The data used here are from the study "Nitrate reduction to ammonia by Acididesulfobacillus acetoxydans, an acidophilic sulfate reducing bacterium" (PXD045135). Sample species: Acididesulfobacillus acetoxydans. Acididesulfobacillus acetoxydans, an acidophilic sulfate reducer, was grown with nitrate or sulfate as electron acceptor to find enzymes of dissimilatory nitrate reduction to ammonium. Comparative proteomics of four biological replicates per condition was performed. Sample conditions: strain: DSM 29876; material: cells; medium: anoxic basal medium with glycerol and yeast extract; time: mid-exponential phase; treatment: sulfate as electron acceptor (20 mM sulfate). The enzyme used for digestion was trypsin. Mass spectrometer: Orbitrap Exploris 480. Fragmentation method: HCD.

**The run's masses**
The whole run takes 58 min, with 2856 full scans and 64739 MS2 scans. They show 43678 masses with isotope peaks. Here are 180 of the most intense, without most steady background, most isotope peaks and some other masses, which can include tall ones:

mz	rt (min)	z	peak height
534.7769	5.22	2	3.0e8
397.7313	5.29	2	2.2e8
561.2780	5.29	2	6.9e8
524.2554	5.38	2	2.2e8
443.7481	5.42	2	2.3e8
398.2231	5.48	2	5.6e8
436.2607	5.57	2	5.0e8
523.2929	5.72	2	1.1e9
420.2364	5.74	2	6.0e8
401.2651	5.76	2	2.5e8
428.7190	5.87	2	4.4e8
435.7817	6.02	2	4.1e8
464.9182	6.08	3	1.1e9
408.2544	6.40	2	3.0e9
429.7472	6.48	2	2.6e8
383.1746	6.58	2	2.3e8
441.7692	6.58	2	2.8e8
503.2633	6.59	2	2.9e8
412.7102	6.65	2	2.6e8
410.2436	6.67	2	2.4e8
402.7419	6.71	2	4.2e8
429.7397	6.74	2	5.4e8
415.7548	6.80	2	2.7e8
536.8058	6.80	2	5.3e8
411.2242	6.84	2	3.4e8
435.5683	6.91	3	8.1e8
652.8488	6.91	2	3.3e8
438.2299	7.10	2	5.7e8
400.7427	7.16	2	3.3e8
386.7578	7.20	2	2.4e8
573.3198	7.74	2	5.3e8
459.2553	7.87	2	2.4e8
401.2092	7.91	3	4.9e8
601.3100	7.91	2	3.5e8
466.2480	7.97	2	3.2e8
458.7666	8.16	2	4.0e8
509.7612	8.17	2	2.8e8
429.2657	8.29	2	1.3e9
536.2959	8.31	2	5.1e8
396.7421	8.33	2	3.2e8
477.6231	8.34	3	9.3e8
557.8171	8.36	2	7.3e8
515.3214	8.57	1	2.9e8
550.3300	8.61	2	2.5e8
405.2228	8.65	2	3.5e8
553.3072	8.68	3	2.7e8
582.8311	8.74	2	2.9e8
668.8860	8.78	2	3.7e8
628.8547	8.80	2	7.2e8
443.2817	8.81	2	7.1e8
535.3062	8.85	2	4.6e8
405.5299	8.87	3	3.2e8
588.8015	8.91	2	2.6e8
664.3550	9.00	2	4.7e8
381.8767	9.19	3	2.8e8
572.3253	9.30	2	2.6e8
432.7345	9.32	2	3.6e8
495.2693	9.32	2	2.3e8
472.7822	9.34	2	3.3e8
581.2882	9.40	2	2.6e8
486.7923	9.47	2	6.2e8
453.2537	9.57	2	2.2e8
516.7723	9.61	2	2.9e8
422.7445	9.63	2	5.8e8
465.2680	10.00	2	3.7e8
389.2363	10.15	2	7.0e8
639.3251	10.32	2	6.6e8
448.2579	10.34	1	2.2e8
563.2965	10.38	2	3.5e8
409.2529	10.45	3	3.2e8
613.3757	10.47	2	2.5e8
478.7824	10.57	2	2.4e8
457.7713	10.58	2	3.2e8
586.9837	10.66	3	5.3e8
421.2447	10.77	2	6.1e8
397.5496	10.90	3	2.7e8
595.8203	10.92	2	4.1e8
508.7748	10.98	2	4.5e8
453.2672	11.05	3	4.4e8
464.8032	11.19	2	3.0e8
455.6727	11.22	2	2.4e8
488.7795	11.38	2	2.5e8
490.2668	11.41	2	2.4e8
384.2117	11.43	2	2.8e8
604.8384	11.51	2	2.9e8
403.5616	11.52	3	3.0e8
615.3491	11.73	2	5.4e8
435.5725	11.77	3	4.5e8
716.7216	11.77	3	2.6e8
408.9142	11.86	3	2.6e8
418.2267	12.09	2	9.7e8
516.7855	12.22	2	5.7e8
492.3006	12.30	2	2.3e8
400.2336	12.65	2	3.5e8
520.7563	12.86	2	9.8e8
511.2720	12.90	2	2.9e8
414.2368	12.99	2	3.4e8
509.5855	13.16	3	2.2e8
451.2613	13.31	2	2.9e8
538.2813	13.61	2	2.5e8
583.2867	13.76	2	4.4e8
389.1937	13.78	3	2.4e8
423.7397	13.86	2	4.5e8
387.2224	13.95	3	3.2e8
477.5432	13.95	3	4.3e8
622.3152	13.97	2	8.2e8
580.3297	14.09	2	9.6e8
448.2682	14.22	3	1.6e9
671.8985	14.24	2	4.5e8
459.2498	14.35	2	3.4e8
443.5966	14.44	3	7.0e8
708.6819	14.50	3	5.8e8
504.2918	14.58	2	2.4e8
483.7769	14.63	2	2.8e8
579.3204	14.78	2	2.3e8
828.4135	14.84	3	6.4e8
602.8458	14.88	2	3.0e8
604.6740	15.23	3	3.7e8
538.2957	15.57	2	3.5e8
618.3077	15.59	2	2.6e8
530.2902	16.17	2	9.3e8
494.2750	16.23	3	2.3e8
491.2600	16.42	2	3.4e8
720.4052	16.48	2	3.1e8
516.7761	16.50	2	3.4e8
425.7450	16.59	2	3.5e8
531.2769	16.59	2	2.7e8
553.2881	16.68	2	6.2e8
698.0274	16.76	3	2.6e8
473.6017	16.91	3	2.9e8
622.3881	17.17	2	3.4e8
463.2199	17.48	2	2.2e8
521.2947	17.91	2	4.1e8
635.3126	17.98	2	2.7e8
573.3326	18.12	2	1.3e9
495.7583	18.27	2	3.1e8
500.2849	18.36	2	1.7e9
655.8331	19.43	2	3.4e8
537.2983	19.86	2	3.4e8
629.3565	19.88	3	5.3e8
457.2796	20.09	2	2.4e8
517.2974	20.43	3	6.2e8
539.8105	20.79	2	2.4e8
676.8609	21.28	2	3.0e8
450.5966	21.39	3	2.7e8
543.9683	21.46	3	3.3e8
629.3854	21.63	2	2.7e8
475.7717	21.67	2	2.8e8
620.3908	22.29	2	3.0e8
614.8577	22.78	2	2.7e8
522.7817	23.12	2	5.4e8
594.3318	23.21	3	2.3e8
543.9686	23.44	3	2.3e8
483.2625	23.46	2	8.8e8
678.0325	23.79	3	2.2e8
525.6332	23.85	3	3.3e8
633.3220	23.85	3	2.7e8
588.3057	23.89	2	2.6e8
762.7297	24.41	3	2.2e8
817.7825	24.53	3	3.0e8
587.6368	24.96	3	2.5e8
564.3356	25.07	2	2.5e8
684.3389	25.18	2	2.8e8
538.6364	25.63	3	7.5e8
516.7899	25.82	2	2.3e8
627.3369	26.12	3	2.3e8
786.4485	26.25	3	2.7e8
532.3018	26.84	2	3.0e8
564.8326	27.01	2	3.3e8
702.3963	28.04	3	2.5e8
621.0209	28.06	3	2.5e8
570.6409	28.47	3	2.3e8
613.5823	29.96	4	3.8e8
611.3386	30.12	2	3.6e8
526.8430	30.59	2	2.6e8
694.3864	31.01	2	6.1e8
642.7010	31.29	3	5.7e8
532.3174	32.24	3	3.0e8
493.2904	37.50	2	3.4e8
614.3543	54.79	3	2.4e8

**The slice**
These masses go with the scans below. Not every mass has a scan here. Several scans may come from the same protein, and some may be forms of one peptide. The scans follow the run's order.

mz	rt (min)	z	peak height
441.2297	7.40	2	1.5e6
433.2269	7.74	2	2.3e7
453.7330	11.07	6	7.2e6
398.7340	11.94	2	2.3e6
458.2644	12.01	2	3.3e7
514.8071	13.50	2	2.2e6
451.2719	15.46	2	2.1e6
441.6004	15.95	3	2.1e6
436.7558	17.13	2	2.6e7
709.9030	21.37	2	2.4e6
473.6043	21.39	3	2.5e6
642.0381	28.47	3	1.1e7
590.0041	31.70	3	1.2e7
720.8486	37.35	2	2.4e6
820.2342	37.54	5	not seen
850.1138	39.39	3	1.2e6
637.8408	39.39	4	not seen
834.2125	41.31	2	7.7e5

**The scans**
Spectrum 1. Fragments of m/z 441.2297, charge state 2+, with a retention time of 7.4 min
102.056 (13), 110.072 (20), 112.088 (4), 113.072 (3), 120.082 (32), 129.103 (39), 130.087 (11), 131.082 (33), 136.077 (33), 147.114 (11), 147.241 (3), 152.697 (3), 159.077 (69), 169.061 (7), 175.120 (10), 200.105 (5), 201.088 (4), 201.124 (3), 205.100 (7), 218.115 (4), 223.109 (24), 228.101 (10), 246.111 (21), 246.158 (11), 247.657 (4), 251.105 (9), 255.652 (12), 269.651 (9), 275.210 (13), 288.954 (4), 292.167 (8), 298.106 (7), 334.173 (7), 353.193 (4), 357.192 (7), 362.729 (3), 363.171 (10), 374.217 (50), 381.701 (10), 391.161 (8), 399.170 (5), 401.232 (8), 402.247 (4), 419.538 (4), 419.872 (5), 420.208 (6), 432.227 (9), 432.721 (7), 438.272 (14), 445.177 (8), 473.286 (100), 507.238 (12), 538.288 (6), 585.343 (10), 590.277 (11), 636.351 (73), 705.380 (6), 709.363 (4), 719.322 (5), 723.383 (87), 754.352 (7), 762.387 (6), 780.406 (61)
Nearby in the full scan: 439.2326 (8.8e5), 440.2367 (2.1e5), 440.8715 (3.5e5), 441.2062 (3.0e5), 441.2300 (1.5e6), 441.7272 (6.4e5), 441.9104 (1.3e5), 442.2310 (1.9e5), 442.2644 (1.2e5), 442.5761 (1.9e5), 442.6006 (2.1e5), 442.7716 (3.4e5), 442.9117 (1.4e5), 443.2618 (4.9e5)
Putative peptide: TGSYVQRA 99%
Protein: Elongation factor P (efp, A0A8S0WZS4)
Peak identities:
  473.29 y(4)
  723.38 y(6)
  636.35 y(5)
  159.08 b(2)
  780.41 y(7)
  374.22 y(3)
  136.08 immonium Y
  131.08 a(2)
  223.11 int SY-CO
  246.11 b(3)
  246.16 y(2)
  381.70 y(7)-H2O++
  228.10 b(3)-H2O
  251.11 int SY
  432.23 precursor-H2O++
  391.16 b(4)-H2O
  357.19 y(3)-NH3
  432.72 precursor-NH3++
  762.39 y(7)-H2O
  705.38 y(6)-H2O
  218.12 a(3)
  353.19 y(6)-H2O++
  112.09 immonium R-NH3

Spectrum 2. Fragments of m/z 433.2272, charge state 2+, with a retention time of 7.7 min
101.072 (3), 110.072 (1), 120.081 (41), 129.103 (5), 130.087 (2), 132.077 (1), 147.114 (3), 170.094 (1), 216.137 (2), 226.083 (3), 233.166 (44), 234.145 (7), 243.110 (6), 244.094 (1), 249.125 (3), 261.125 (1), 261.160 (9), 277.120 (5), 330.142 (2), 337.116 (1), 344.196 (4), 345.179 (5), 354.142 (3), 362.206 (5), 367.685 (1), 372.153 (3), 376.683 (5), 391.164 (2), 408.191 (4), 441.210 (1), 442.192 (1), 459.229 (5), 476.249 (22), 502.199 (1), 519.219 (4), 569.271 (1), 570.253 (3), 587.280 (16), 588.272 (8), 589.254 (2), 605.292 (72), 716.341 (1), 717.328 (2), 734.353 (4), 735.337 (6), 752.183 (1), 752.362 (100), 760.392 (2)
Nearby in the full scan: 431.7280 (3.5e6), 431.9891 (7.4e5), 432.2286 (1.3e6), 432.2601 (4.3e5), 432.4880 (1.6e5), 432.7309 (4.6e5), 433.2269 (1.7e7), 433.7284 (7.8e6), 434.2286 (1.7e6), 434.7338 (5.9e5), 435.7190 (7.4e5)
Putative peptide: IFENQSK 99%
Protein: Aldolase-type TIM barrel (DEACI_4111, A0A8S0W5L8)
Peak identities:
  752.36 y(6)
  605.29 y(5)
  233.17 a(2)
  120.08 immonium F
  476.25 y(4)
  587.28 y(5)-H2O
  261.16 b(2)
  234.15 y(2)
  735.34 y(6)-NH3
  243.11 int NQ
  345.18 y(3)-NH3
  129.10 y(1)-H2O
  362.21 y(3)
  277.12 int FE
  376.68 y(6)++
  519.22 int FENQ
  734.35 y(6)-H2O
  344.20 y(3)-H2O
  249.13 int FE-CO
  354.14 int ENQ-H2O
  147.11 y(1)
  101.07 immonium Q
  372.15 int ENQ
  226.08 int EN-H2O
  391.16 int FEN
  330.14 int NQS
  130.09 y(1)-NH3
  216.14 y(2)-H2O
  244.09 int EN

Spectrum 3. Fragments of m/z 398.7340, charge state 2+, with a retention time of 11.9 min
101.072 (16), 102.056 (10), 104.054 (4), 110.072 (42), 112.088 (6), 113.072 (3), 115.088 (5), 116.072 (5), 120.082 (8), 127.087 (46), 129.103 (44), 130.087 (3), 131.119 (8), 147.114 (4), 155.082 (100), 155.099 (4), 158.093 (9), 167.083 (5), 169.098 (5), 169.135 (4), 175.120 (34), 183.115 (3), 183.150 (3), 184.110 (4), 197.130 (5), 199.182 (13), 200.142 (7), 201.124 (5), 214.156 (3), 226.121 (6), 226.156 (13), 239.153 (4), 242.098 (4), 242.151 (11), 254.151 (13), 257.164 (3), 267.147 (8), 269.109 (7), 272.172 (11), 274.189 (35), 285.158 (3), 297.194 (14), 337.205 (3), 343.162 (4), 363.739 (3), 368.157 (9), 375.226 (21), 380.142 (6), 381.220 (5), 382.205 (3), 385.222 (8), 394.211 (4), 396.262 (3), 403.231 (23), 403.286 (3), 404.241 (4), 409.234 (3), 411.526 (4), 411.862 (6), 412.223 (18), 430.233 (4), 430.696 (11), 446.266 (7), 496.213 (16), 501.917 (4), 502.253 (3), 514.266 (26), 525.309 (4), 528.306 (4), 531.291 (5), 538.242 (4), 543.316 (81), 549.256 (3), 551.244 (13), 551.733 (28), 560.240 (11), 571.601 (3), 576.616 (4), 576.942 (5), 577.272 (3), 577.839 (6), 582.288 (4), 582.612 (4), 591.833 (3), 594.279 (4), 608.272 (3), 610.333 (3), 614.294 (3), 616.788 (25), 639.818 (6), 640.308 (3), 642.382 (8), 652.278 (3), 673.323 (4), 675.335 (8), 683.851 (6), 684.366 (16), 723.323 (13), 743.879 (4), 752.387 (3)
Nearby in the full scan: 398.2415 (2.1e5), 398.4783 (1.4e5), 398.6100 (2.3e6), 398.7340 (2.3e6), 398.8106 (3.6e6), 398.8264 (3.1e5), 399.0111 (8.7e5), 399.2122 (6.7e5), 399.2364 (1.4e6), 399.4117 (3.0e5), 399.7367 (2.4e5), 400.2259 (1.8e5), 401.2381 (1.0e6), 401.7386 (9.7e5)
Putative peptide: GPVPAKDL 95%
Protein: Acetolactate synthase small subunit (DEACI_2361, A0A8S0WP53)
Peak identities:
  155.08 b(2)
  543.32 y(5)
  127.09 a(2)
  375.23 y(3)
  412.22 int PAKD
  297.19 int PAK
  254.15 b(3)
  226.16 a(3)
  642.38 y(6)
  446.27 y(4)
  525.31 y(5)-H2O
  396.26 int VPAK

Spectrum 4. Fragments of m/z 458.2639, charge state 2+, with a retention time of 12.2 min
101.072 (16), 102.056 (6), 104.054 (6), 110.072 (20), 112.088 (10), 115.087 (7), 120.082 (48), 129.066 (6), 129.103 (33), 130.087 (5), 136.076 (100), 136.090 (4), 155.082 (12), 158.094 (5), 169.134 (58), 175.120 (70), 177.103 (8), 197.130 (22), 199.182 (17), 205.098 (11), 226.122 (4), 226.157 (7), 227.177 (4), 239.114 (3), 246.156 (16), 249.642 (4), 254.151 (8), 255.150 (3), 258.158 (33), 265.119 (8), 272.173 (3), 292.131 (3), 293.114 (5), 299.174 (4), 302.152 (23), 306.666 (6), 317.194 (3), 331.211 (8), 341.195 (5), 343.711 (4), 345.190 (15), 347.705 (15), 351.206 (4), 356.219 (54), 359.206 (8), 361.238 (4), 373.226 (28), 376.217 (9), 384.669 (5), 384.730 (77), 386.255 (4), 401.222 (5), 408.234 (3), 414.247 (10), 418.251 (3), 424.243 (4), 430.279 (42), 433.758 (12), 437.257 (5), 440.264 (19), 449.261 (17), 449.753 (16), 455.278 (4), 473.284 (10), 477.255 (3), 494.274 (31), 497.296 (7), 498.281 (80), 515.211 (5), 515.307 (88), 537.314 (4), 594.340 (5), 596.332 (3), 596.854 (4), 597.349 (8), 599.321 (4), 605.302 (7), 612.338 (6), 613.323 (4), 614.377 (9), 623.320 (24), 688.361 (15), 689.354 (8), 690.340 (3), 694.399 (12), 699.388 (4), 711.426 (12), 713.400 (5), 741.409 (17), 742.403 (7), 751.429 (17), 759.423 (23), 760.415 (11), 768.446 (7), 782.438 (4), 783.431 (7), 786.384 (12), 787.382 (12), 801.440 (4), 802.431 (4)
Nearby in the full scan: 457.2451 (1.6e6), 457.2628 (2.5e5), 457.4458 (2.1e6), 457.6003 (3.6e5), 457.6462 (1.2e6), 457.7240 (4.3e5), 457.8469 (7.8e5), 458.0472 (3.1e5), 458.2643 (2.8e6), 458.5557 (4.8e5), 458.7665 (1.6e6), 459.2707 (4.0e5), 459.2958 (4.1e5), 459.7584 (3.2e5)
Putative peptide: FGPVPSRR 99%
Protein: Aldolase-type TIM barrel (DEACI_4111, A0A8S0W5L8)
Peak identities:
  515.31 y(4)
  384.73 y(7)++
  175.12 y(1)
  169.13 int PV-CO
  356.22 y(6)++
  120.08 immonium F
  258.16 y(4)++
  373.23 a(4)
  302.15 b(3)
  197.13 int PV
  440.26 int VPSR
  449.26 precursor-H2O++
  741.41 b(7)
  751.43 y(7)-NH3
  449.75 precursor-NH3++
  347.71 y(6)-NH3++
  694.40 y(6)-NH3
  155.08 int GP
  711.43 y(6)
  205.10 b(2)
  112.09 immonium R-NH3
  376.22 y(7)-NH3++
  614.38 y(5)
  254.15 int GPV
  597.35 y(5)-NH3
  177.10 a(2)
  768.45 y(7)
  497.30 y(4)-H2O
  341.20 int PSR
  401.22 b(4)
  158.09 y(1)-NH3
  351.21 int GPVP
  537.31 int PVPSR
  249.64 y(4)-NH3++
  418.25 y(3)

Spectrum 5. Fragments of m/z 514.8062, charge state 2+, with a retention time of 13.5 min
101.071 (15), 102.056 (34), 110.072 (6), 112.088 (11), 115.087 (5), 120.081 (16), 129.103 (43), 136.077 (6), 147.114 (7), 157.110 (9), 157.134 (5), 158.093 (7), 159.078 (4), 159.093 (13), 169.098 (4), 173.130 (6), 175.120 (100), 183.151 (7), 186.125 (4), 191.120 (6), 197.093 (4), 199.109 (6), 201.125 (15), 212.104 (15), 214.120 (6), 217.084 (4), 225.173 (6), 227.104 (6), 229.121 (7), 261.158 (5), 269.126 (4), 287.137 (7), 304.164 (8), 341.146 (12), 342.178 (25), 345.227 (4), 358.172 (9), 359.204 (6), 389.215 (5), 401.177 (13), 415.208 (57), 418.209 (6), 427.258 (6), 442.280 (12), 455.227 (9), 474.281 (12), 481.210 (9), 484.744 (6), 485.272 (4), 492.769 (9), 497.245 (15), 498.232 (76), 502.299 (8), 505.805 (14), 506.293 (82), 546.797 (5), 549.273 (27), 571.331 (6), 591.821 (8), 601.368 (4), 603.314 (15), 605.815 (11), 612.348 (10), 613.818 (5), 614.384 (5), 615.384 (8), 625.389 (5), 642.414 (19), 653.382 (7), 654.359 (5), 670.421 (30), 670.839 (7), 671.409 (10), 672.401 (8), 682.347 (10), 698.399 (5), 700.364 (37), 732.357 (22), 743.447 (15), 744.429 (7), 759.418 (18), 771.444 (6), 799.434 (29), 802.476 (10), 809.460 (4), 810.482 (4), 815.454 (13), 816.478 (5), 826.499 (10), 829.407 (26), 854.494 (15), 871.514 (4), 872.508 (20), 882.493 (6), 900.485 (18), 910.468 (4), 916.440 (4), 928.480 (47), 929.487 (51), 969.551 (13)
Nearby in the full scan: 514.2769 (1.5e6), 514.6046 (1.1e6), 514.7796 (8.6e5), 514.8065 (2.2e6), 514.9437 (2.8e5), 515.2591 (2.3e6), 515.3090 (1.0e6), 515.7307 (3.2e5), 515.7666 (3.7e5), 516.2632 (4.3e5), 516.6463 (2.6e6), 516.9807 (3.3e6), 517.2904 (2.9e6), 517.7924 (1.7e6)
Putative peptide: RIFGPVPSR 99%
Protein: Aldolase-type TIM barrel (DEACI_4111, A0A8S0W5L8)
Peak identities:
  175.12 y(1)
  506.29 precursor-NH3++
  342.18 y(3)-NH3
  872.51 y(8)
  759.42 y(7)
  120.08 immonium F
  854.49 b(8)
  505.81 precursor-H2O++
  474.28 b(4)
  112.09 immonium R-NH3
  612.35 y(6)
  826.50 a(8)
  157.11 y(1)-H2O
  158.09 y(1)-NH3
  653.38 b(6)-NH3
  359.20 y(3)
  571.33 b(5)

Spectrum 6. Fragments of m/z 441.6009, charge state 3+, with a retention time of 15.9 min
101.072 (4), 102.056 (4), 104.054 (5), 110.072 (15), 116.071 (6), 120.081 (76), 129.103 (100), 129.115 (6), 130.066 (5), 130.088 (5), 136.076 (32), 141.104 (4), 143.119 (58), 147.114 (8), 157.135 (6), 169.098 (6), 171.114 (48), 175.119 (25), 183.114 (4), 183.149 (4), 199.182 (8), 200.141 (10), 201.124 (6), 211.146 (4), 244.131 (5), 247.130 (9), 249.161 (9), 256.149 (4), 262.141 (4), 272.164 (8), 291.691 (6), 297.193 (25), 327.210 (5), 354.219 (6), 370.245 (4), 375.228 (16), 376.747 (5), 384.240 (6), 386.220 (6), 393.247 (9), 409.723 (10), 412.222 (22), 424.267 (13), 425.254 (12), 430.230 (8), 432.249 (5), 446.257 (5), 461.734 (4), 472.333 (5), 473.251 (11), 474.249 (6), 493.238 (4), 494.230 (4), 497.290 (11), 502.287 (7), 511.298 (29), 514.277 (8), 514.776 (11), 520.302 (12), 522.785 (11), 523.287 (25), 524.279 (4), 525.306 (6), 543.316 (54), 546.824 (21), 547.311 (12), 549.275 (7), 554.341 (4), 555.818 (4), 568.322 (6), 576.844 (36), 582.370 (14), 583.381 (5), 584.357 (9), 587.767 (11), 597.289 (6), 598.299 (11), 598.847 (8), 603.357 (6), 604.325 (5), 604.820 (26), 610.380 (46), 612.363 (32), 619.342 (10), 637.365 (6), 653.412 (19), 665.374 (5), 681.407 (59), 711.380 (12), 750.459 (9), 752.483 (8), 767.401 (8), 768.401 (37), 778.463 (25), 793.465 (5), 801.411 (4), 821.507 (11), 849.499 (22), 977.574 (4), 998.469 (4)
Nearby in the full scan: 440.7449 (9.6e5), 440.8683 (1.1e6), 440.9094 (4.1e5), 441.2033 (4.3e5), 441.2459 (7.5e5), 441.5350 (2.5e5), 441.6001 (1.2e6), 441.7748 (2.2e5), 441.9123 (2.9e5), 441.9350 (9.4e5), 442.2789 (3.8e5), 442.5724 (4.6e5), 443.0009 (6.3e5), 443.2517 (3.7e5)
Compared with scan 3, the neutral mass is about 526.33 Da heavier. The peaks in common include scan 3's y(3), y(4) and y(5). Shifted by that mass: scan 3's b(2) to 681.41 (b(7) here).
Putative peptide: VALSRGPVPAKDL 99%
Protein: Acetolactate synthase small subunit (DEACI_2361, A0A8S0WP53)
Peak identities:
  681.41 b(7)
  143.12 a(2)
  543.32 y(5)
  171.11 b(2)
  576.84 y(11)++
  612.36 y(12)++
  511.30 y(10)-H2O++
  297.19 int PAK
  412.22 int PAKD
  653.41 a(7)
  375.23 y(3)
  520.30 y(10)++
  584.36 b(6)
  247.13 y(2)
  272.16 y(5)++
  129.12 immonium R
  525.31 y(5)-H2O
  603.36 y(12)-H2O++
  446.26 y(4)

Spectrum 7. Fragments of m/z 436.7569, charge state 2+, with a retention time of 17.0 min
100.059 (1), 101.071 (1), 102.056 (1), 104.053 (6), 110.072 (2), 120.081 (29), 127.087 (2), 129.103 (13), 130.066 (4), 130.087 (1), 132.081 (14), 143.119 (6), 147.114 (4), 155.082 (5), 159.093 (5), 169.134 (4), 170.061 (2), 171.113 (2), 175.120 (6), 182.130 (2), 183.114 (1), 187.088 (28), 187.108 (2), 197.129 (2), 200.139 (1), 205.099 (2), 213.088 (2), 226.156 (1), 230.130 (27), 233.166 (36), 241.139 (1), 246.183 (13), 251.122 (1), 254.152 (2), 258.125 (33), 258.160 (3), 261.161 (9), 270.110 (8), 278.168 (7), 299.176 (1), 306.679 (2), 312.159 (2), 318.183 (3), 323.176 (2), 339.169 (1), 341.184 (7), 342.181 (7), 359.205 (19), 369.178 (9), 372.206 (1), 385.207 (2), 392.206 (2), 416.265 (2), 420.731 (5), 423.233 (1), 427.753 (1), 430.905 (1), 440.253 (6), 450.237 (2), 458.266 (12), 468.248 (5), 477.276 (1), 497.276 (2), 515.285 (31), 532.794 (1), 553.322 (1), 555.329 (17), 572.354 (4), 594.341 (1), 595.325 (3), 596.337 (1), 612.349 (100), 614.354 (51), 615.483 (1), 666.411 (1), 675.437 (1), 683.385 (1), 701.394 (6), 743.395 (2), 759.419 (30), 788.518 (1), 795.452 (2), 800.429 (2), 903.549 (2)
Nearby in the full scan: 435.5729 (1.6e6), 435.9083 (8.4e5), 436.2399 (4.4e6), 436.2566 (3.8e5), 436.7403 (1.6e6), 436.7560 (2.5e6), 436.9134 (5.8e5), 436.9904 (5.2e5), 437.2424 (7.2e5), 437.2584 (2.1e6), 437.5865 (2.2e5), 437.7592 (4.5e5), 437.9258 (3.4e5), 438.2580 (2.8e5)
Relative to scan 5, this peptide measures about 156.10 Da lighter. Shared peaks include scan 5's y(1), y(3), y(6) and y(7). Shifted by that mass: that scan's b(4) to 318.18 (b(3) here).
Putative peptide: IFGPVPSR 99%
Protein: Aldolase-type TIM barrel (DEACI_4111, A0A8S0W5L8)
Peak identities:
  612.35 y(6)
  233.17 a(2)
  759.42 y(7)
  120.08 immonium F
  359.21 y(3)
  555.33 y(5)
  261.16 b(2)
  342.18 y(3)-NH3
  278.17 y(5)++
  175.12 y(1)
  155.08 int GP
  169.13 int PV-CO
  595.33 y(6)-NH3
  318.18 b(3)
  197.13 int PV
  127.09 int GP-CO
  254.15 int GPV
  306.68 y(6)++
  205.10 int FG
  594.34 y(6)-H2O
  427.75 precursor-H2O++
Probable second peptide in the scan: AWVGPDVK, 2+, precursor 436.24. Ions: y(1) 147.11, y(2) 246.18, b(2) 258.13, y(4) 458.27, y(5) 515.29, y(6) 614.35, y(7) 800.43

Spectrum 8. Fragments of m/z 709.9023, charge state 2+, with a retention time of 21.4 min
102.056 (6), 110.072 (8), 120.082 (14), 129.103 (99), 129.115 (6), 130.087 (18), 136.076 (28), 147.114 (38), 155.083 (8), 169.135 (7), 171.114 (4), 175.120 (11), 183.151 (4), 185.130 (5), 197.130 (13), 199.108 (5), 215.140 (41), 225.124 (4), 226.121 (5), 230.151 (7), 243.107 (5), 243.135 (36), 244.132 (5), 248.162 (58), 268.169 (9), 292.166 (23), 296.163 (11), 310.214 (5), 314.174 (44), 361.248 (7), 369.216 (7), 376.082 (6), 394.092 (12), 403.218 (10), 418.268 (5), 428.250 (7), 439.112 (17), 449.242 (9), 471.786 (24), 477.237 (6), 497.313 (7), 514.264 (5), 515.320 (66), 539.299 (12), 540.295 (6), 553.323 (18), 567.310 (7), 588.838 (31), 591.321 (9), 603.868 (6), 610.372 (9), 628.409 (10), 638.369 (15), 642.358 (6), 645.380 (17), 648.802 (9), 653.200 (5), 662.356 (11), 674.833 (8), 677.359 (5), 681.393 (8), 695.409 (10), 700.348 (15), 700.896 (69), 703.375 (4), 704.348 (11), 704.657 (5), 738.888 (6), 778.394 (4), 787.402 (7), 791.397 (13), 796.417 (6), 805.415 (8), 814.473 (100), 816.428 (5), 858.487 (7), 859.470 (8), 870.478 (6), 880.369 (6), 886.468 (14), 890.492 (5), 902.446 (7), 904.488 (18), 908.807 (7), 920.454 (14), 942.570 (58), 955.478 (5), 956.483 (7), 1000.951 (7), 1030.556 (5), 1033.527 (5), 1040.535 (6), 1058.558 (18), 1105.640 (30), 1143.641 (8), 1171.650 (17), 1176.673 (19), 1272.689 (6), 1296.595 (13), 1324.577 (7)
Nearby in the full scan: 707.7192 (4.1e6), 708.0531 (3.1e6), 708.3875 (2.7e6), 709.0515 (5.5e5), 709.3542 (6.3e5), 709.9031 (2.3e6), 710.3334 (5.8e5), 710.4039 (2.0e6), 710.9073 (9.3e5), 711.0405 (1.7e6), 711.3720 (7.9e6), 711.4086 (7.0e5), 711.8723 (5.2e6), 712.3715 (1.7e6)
Putative peptide: ELAYKGELPGITK 99%
Protein: Small ribosomal subunit protein uS14 (rpsZ, A0A8S0WLR8)
Peak identities:
  814.47 y(8)
  129.10 y(1)-H2O
  700.90 precursor-H2O++
  515.32 y(5)
  248.16 y(2)
  942.57 y(9)
  314.17 b(3)
  215.14 a(2)
  147.11 y(1)
  243.14 b(2)
  588.84 y(11)++
  1105.64 y(10)
  136.08 immonium Y
  471.79 y(9)++
  292.17 int YK
  1176.67 y(11)
  904.49 b(8)
  130.09 y(1)-NH3
  1058.56 b(10)
  553.32 y(10)++
  645.38 y(12)++
  1171.65 b(11)
  886.47 b(8)-H2O
  791.40 b(7)
  662.36 b(6)
  296.16 b(3)-H2O
  628.41 y(6)
  268.17 int LPG
  449.24 a(4)
  1143.64 a(11)
  155.08 int PG
  428.25 int KGEL
  230.15 y(2)-H2O
  361.25 y(3)
  497.31 y(5)-H2O
  369.22 int PGIT
  102.06 a(1)
  477.24 b(4)
  1040.54 b(10)-H2O
  1272.69 b(12)
  185.13 int LA
  418.27 y(4)
  225.12 b(2)-H2O
  171.11 int GI

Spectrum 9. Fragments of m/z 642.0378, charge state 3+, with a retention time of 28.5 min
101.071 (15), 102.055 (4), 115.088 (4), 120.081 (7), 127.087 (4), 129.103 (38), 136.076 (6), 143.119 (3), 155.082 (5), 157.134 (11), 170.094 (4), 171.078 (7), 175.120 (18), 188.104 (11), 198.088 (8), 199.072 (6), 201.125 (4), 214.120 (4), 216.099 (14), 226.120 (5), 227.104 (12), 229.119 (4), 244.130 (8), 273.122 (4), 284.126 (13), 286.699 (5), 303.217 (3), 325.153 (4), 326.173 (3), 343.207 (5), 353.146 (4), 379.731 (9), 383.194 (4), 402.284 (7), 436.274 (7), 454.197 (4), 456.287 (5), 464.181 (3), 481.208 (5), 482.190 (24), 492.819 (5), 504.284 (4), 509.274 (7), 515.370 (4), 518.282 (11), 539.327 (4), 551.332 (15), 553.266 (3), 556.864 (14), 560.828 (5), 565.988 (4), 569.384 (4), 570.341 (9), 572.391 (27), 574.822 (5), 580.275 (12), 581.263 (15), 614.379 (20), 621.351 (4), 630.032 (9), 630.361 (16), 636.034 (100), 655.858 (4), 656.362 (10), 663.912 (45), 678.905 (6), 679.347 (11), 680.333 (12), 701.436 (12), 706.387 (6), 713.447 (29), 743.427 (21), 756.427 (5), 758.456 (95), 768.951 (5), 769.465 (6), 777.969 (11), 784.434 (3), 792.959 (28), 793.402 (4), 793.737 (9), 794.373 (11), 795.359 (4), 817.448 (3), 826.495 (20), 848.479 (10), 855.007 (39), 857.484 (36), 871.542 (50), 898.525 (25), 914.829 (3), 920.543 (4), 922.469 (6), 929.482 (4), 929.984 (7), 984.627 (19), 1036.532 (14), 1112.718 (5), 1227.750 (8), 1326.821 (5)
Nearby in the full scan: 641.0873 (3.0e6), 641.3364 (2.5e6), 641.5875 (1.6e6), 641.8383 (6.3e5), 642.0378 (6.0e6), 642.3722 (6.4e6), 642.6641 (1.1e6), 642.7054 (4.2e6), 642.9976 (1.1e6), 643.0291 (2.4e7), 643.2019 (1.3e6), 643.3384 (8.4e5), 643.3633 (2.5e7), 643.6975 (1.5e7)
Putative peptide: QSGPEVVDKLLGEGLVKR 99%
Protein: Aldolase-type TIM barrel (DEACI_4111, A0A8S0W5L8)
Peak identities:
  636.03 precursor-H2O+++
  758.46 y(7)
  871.54 y(8)
  663.91 y(12)++
  855.01 y(16)++
  713.45 y(13)++
  572.39 y(5)
  898.53 y(17)++
  482.19 b(5)-NH3
  826.50 y(15)++
  614.38 y(11)++
  984.63 y(9)
  175.12 y(1)
  581.26 b(6)-NH3
  101.07 a(1)
  551.33 y(15)+++
  216.10 b(2)
  1036.53 b(10)-NH3
  556.86 y(10)++
  284.13 int GPE
  701.44 y(6)
  680.33 b(7)-NH3
  227.10 int PE
  580.28 b(6)-H2O
  679.35 b(7)-H2O
  794.37 b(8)-H2O
  777.97 y(14)++
  188.10 a(2)
  518.28 b(10)-H2O++
  570.34 y(16)+++
  379.73 y(7)++
  244.13 int DK
  1227.75 y(11)
  198.09 b(2)-H2O
  402.28 y(3)
  436.27 y(8)++
  922.47 b(9)-H2O
  199.07 b(2)-NH3
  481.21 b(5)-H2O
  456.29 int VDKL
  286.70 y(5)++
  574.82 b(11)-H2O++
  1326.82 y(12)
  155.08 int GP
  1112.72 y(10)
  492.82 y(9)++
  102.06 immonium E
  795.36 b(8)-NH3
  383.19 int GPEV
  353.15 b(4)-NH3
  229.12 int EV
  515.37 y(4)
  127.09 int GP-CO
  201.13 int EV-CO
  273.12 b(3)
  326.17 int PEV
  303.22 y(2)

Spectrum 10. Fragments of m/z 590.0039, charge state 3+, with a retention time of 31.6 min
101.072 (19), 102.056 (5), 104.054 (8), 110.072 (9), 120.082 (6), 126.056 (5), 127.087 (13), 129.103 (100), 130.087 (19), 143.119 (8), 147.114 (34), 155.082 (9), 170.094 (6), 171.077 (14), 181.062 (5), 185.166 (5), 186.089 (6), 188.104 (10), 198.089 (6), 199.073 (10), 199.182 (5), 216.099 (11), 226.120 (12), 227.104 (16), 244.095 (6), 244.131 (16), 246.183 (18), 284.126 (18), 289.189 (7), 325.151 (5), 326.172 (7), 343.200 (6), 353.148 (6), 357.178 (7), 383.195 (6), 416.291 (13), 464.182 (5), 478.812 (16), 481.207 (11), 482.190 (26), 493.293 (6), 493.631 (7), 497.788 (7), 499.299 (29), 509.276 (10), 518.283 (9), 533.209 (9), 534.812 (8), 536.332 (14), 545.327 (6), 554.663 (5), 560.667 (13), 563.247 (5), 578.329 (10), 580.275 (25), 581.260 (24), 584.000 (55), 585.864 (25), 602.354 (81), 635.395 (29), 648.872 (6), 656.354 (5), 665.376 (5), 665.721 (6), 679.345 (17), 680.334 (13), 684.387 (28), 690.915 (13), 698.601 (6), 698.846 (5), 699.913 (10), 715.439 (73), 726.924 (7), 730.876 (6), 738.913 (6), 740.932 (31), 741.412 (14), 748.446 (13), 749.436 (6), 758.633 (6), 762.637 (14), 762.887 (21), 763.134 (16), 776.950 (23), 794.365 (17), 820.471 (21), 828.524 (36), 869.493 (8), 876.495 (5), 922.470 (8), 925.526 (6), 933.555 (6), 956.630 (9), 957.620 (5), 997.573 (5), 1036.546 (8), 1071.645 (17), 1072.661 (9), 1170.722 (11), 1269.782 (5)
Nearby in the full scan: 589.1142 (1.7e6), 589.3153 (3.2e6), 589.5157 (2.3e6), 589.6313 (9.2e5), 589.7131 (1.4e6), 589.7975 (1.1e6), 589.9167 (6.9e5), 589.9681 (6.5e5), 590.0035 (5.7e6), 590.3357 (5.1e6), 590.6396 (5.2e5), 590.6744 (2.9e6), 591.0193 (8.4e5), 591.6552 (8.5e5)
Relative to scan 9, this peptide measures about 156.10 Da lighter. Recurring here: scan 9's b(2). Moved by the same mass: that scan's y(2) to 147.11 (y(1) here), y(3) to 246.18 (y(2) here), y(5) to 416.29 (y(4) here), y(6) to 545.33 (y(5) here), y(7) to 602.35 (y(6) here).
Putative peptide: QSGPEVVDKLLGEGLVK 99%
Protein: Aldolase-type TIM barrel (DEACI_4111, A0A8S0W5L8)
Peak identities:
  129.10 y(1)-H2O
  602.35 y(6)
  715.44 y(7)
  584.00 precursor-H2O+++
  828.52 y(8)
  147.11 y(1)
  635.40 y(12)++
  499.30 y(14)+++
  482.19 b(5)-NH3
  585.86 y(11)++
  580.28 b(6)-H2O
  581.26 b(6)-NH3
  776.95 y(15)++
  820.47 y(16)++
  130.09 y(1)-NH3
  101.07 a(1)
  284.13 int GPE
  246.18 y(2)
  1071.65 y(10)
  679.35 b(7)-H2O
  794.37 b(8)-H2O
  478.81 y(9)++
  244.13 int DK
  227.10 int PE
  536.33 y(10)++
  127.09 int GP-CO
  680.33 b(7)-NH3
  748.45 y(14)++
  690.92 y(13)-H2O++
  416.29 y(4)
  481.21 b(5)-H2O
  1170.72 y(11)
  216.10 b(2)
  699.91 y(13)++
  188.10 a(2)
  199.07 b(2)-NH3
  518.28 b(10)-H2O++
  956.63 y(9)
  155.08 int GP
  922.47 b(9)-H2O
  1036.55 b(10)-NH3
  357.18 int LGEG
  326.17 int PEV
  343.20 int VDK
  383.20 int GPEV
  244.10 int GEG
  353.15 b(4)-NH3
  545.33 y(5)
  198.09 b(2)-H2O
  102.06 immonium E
  1269.78 y(12)

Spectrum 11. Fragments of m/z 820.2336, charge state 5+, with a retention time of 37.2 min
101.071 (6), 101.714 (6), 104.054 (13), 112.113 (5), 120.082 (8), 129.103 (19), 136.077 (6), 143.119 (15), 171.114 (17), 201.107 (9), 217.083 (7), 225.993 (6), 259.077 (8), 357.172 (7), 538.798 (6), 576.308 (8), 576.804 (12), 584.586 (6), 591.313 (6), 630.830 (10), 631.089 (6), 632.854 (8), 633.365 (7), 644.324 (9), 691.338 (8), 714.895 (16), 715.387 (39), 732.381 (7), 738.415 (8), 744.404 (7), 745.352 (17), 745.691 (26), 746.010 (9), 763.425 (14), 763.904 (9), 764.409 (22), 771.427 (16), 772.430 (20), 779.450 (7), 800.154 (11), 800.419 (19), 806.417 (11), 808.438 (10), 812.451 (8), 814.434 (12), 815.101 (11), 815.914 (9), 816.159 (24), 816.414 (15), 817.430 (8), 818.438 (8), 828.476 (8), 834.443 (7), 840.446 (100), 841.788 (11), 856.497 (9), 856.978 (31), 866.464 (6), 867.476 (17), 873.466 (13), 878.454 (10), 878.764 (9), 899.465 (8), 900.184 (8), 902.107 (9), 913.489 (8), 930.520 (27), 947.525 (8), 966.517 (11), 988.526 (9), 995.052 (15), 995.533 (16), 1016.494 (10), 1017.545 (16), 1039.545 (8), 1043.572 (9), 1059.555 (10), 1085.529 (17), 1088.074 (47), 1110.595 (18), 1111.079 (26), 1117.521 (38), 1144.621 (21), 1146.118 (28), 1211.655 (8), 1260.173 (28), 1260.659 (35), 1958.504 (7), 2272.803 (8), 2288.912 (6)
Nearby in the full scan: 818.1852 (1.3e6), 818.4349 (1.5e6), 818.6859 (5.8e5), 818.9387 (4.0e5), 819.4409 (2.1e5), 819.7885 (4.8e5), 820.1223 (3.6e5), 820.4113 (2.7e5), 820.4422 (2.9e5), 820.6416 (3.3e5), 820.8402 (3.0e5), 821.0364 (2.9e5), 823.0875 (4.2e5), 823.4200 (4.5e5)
Putative peptide: none found

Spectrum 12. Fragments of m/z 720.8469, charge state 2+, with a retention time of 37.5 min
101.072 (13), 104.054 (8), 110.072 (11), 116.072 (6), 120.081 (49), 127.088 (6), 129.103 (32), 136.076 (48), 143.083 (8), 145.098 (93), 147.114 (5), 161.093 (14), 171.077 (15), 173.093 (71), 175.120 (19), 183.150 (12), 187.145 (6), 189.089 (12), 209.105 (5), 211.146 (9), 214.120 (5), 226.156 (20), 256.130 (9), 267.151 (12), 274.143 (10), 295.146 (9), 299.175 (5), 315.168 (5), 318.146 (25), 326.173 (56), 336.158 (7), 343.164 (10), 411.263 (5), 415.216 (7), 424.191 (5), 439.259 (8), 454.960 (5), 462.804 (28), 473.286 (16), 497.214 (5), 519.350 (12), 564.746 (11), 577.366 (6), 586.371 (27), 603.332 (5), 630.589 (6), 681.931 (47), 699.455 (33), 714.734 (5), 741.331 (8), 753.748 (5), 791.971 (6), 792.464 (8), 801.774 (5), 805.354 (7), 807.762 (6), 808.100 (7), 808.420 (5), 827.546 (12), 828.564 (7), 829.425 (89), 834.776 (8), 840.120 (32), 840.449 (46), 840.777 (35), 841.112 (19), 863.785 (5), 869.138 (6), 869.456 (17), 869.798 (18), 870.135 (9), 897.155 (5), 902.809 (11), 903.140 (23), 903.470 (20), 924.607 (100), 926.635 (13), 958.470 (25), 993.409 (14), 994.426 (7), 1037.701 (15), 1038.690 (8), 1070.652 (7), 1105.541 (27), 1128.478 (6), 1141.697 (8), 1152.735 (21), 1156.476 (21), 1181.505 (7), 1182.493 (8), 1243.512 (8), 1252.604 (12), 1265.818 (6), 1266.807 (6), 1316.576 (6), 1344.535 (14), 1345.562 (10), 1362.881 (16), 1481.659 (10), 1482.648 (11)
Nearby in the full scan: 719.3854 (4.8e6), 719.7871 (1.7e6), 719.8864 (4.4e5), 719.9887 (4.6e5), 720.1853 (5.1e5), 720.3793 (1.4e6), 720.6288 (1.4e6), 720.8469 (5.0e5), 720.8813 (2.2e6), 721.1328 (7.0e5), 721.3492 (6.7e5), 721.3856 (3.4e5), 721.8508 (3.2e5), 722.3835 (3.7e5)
Putative peptide: STFFEPEELWR 99%
Protein: Aldolase-type TIM barrel (DEACI_4111, A0A8S0W5L8)
Peak identities:
  829.43 y(6)
  120.08 immonium F
  1105.54 y(8)
  958.47 y(7)
  318.15 b(3)-H2O
  175.12 y(1)
  171.08 b(2)-H2O
  161.09 a(2)
  189.09 b(2)
  1252.60 y(9)
  415.22 y(6)++
  336.16 b(3)
  603.33 y(4)
Probable second peptide in the scan: TATSPYGRDESMGYPLDLPKLLAQVR, 4+, precursor 720.38. Ions: b(2) 173.09, b(3) 274.14, y(4) 473.29, y(5) 586.37, y(6) 699.46, y(7) 827.55, y(8) 924.61

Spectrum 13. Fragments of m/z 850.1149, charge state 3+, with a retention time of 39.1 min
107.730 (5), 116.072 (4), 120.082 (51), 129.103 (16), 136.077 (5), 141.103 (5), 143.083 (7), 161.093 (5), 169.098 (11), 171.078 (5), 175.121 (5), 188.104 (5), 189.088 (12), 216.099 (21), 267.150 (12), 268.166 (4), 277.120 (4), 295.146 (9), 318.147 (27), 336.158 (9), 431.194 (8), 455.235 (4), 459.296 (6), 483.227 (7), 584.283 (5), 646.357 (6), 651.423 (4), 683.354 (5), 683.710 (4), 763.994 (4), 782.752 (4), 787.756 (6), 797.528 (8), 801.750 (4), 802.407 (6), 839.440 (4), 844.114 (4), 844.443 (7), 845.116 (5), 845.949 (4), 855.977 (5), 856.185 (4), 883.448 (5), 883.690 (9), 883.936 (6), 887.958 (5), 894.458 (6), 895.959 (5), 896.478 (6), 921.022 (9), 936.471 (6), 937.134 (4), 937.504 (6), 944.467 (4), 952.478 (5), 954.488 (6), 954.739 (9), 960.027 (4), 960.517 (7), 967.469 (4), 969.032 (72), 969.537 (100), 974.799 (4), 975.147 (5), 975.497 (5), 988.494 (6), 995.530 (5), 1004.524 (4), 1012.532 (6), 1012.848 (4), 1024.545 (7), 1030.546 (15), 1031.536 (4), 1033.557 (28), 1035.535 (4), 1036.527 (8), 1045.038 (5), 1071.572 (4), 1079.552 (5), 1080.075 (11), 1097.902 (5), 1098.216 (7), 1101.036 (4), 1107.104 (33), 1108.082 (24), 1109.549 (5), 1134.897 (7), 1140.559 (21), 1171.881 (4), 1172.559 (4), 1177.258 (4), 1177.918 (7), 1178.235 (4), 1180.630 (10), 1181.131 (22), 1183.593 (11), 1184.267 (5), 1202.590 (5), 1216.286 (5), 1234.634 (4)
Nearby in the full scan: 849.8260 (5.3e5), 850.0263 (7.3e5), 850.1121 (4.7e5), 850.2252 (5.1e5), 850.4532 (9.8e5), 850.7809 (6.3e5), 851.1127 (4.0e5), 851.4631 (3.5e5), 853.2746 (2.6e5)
Against scan 12, the neutral mass is about 1107.64 Da heavier. Recurring here: that scan's b(2) and b(3). Shifted by that mass, divided by the ion's charge: that scan's y(6)++ to 969.03 (y(16)++ here).
Putative peptide: STFFEPEELWREAEPKIAQLK 90%
Protein: Aldolase-type TIM barrel (DEACI_4111, A0A8S0W5L8)
Peak identities:
  969.54 y(16)++ isotope
  969.03 y(16)++
  120.08 immonium F
  1107.10 y(18)++
  1033.56 y(17)++
  318.15 b(3)-H2O
  1181.13 y(19)++ isotope
  129.10 y(1)-H2O
  189.09 b(2)
  1180.63 y(19)++
  336.16 b(3)
  1036.53 b(17)-H2O++
  797.53 y(7)
  844.44 precursor-NH3+++
  1024.55 y(17)-H2O++
  960.52 y(16)-NH3++
  483.23 b(4)
  459.30 y(4)
  171.08 b(2)-H2O
  161.09 a(2)
  855.98 y(14)++
  844.11 precursor-H2O+++
  960.03 y(16)-H2O++
  455.24 a(4)
  651.42 int PKIAQL

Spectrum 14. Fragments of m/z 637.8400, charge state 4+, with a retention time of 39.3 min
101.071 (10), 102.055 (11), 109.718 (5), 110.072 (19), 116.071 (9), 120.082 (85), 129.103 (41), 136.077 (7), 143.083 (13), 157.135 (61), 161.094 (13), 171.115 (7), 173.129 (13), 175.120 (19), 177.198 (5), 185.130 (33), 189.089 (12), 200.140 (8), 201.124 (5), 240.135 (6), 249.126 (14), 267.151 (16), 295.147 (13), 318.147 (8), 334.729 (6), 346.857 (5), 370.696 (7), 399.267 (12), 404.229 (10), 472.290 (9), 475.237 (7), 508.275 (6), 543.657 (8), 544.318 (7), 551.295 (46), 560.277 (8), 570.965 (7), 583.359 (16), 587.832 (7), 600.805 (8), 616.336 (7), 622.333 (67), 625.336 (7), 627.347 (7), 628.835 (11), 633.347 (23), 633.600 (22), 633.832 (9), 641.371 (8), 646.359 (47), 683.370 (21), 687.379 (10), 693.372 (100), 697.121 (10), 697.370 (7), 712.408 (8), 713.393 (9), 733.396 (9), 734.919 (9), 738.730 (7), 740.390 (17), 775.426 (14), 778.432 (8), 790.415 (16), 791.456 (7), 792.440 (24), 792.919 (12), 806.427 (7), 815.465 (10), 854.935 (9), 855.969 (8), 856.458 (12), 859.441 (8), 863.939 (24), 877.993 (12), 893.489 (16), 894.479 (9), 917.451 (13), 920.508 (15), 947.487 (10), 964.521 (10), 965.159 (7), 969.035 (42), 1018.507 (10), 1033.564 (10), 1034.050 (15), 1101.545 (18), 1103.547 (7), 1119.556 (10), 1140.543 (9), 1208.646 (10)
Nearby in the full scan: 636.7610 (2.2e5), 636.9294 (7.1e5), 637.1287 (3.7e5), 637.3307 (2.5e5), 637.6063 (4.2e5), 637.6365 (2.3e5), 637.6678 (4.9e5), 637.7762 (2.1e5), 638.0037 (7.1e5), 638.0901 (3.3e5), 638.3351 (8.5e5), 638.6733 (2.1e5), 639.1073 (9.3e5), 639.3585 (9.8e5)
The same neutral mass as scan 13, at another charge and at about the same time. Recurring here: scan 13's b(2), y(14)++, y(16)++ and y(17)++.
Putative peptide: STFFEPEELWREAEPKIAQLK 90%
Protein: Aldolase-type TIM barrel (DEACI_4111, A0A8S0W5L8)
Peak identities:
  120.08 immonium F
  646.36 y(16)+++
  969.04 y(16)++
  129.10 y(1)-H2O
  920.51 y(15)++
  161.09 a(2)
  399.27 y(7)++
  189.09 b(2)
  102.06 immonium E
  1033.56 y(17)++
  101.07 immonium Q
  734.92 y(12)++
  318.15 b(3)-H2O
  855.97 y(14)++
  791.46 y(13)++
Probable second peptide in the scan: ALFDEKGWATVAAFQTR, 3+, precursor 637.67. Ions: y(1) 175.12, b(2) 185.13, y(3) 404.23, y(4) 551.30, y(5) 622.33, y(6) 693.37, y(7) 792.44, y(8) 893.49, y(9) 964.52, b(9) 1018.51, b(10) 1119.56

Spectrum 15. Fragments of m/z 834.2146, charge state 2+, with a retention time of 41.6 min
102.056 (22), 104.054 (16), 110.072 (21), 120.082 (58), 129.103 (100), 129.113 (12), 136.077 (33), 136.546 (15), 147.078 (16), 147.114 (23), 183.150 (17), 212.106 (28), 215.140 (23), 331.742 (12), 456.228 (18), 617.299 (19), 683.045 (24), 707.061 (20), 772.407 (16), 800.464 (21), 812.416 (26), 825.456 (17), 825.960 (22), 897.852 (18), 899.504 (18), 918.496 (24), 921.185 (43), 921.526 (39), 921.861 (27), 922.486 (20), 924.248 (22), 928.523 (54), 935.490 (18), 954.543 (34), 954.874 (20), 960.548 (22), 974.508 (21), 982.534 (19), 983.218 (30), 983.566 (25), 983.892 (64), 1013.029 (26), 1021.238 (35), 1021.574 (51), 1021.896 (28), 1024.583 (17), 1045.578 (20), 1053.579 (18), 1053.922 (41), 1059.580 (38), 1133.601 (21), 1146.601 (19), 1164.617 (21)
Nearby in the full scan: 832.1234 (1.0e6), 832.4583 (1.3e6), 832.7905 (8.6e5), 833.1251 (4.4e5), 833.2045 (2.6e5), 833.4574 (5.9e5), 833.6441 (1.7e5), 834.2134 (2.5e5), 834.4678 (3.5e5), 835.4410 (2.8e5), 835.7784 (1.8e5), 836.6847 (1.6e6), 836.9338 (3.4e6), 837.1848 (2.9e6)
Putative peptide: unknown

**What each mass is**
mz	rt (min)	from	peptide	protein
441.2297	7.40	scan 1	TGSYVQRA	efp
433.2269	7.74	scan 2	IFENQSK	Aldolase-type TIM barrel (A0A8S0W5L8)
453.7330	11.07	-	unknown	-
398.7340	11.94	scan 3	GPVPAKDL	Acetolactate synthase small subunit (A0A8S0WP53)
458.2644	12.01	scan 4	FGPVPSRR	Aldolase-type TIM barrel (A0A8S0W5L8)
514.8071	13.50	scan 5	RIFGPVPSR	Aldolase-type TIM barrel (A0A8S0W5L8)
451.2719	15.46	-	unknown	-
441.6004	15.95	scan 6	VALSRGPVPAKDL	Acetolactate synthase small subunit (A0A8S0WP53)
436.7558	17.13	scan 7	IFGPVPSR	Aldolase-type TIM barrel (A0A8S0W5L8)
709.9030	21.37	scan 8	ELAYKGELPGITK	rpsZ
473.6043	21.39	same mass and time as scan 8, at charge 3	ELAYKGELPGITK	rpsZ
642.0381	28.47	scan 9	QSGPEVVDKLLGEGLVKR	Aldolase-type TIM barrel (A0A8S0W5L8)
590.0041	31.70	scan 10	QSGPEVVDKLLGEGLVK	Aldolase-type TIM barrel (A0A8S0W5L8)
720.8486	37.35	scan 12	STFFEPEELWR	Aldolase-type TIM barrel (A0A8S0W5L8)
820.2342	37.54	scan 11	unknown	-
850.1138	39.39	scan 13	STFFEPEELWREAEPKIAQLK	Aldolase-type TIM barrel (A0A8S0W5L8)
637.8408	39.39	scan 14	STFFEPEELWREAEPKIAQLK	Aldolase-type TIM barrel (A0A8S0W5L8)
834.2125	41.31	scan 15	unknown	-

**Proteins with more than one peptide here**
- Scans 2, 4, 5, 7, 9, 10, 12, 13 and 14: 8 peptides of Aldolase-type TIM barrel (DEACI_4111, A0A8S0W5L8). These scans cover residues 10-19, 54-74, 237-243 and 289-306 of its 319 residues.
- Scans 3 and 6: 2 peptides of Acetolactate synthase small subunit (DEACI_2361, A0A8S0WP53). These scans cover residues 152-164 of its 164 residues.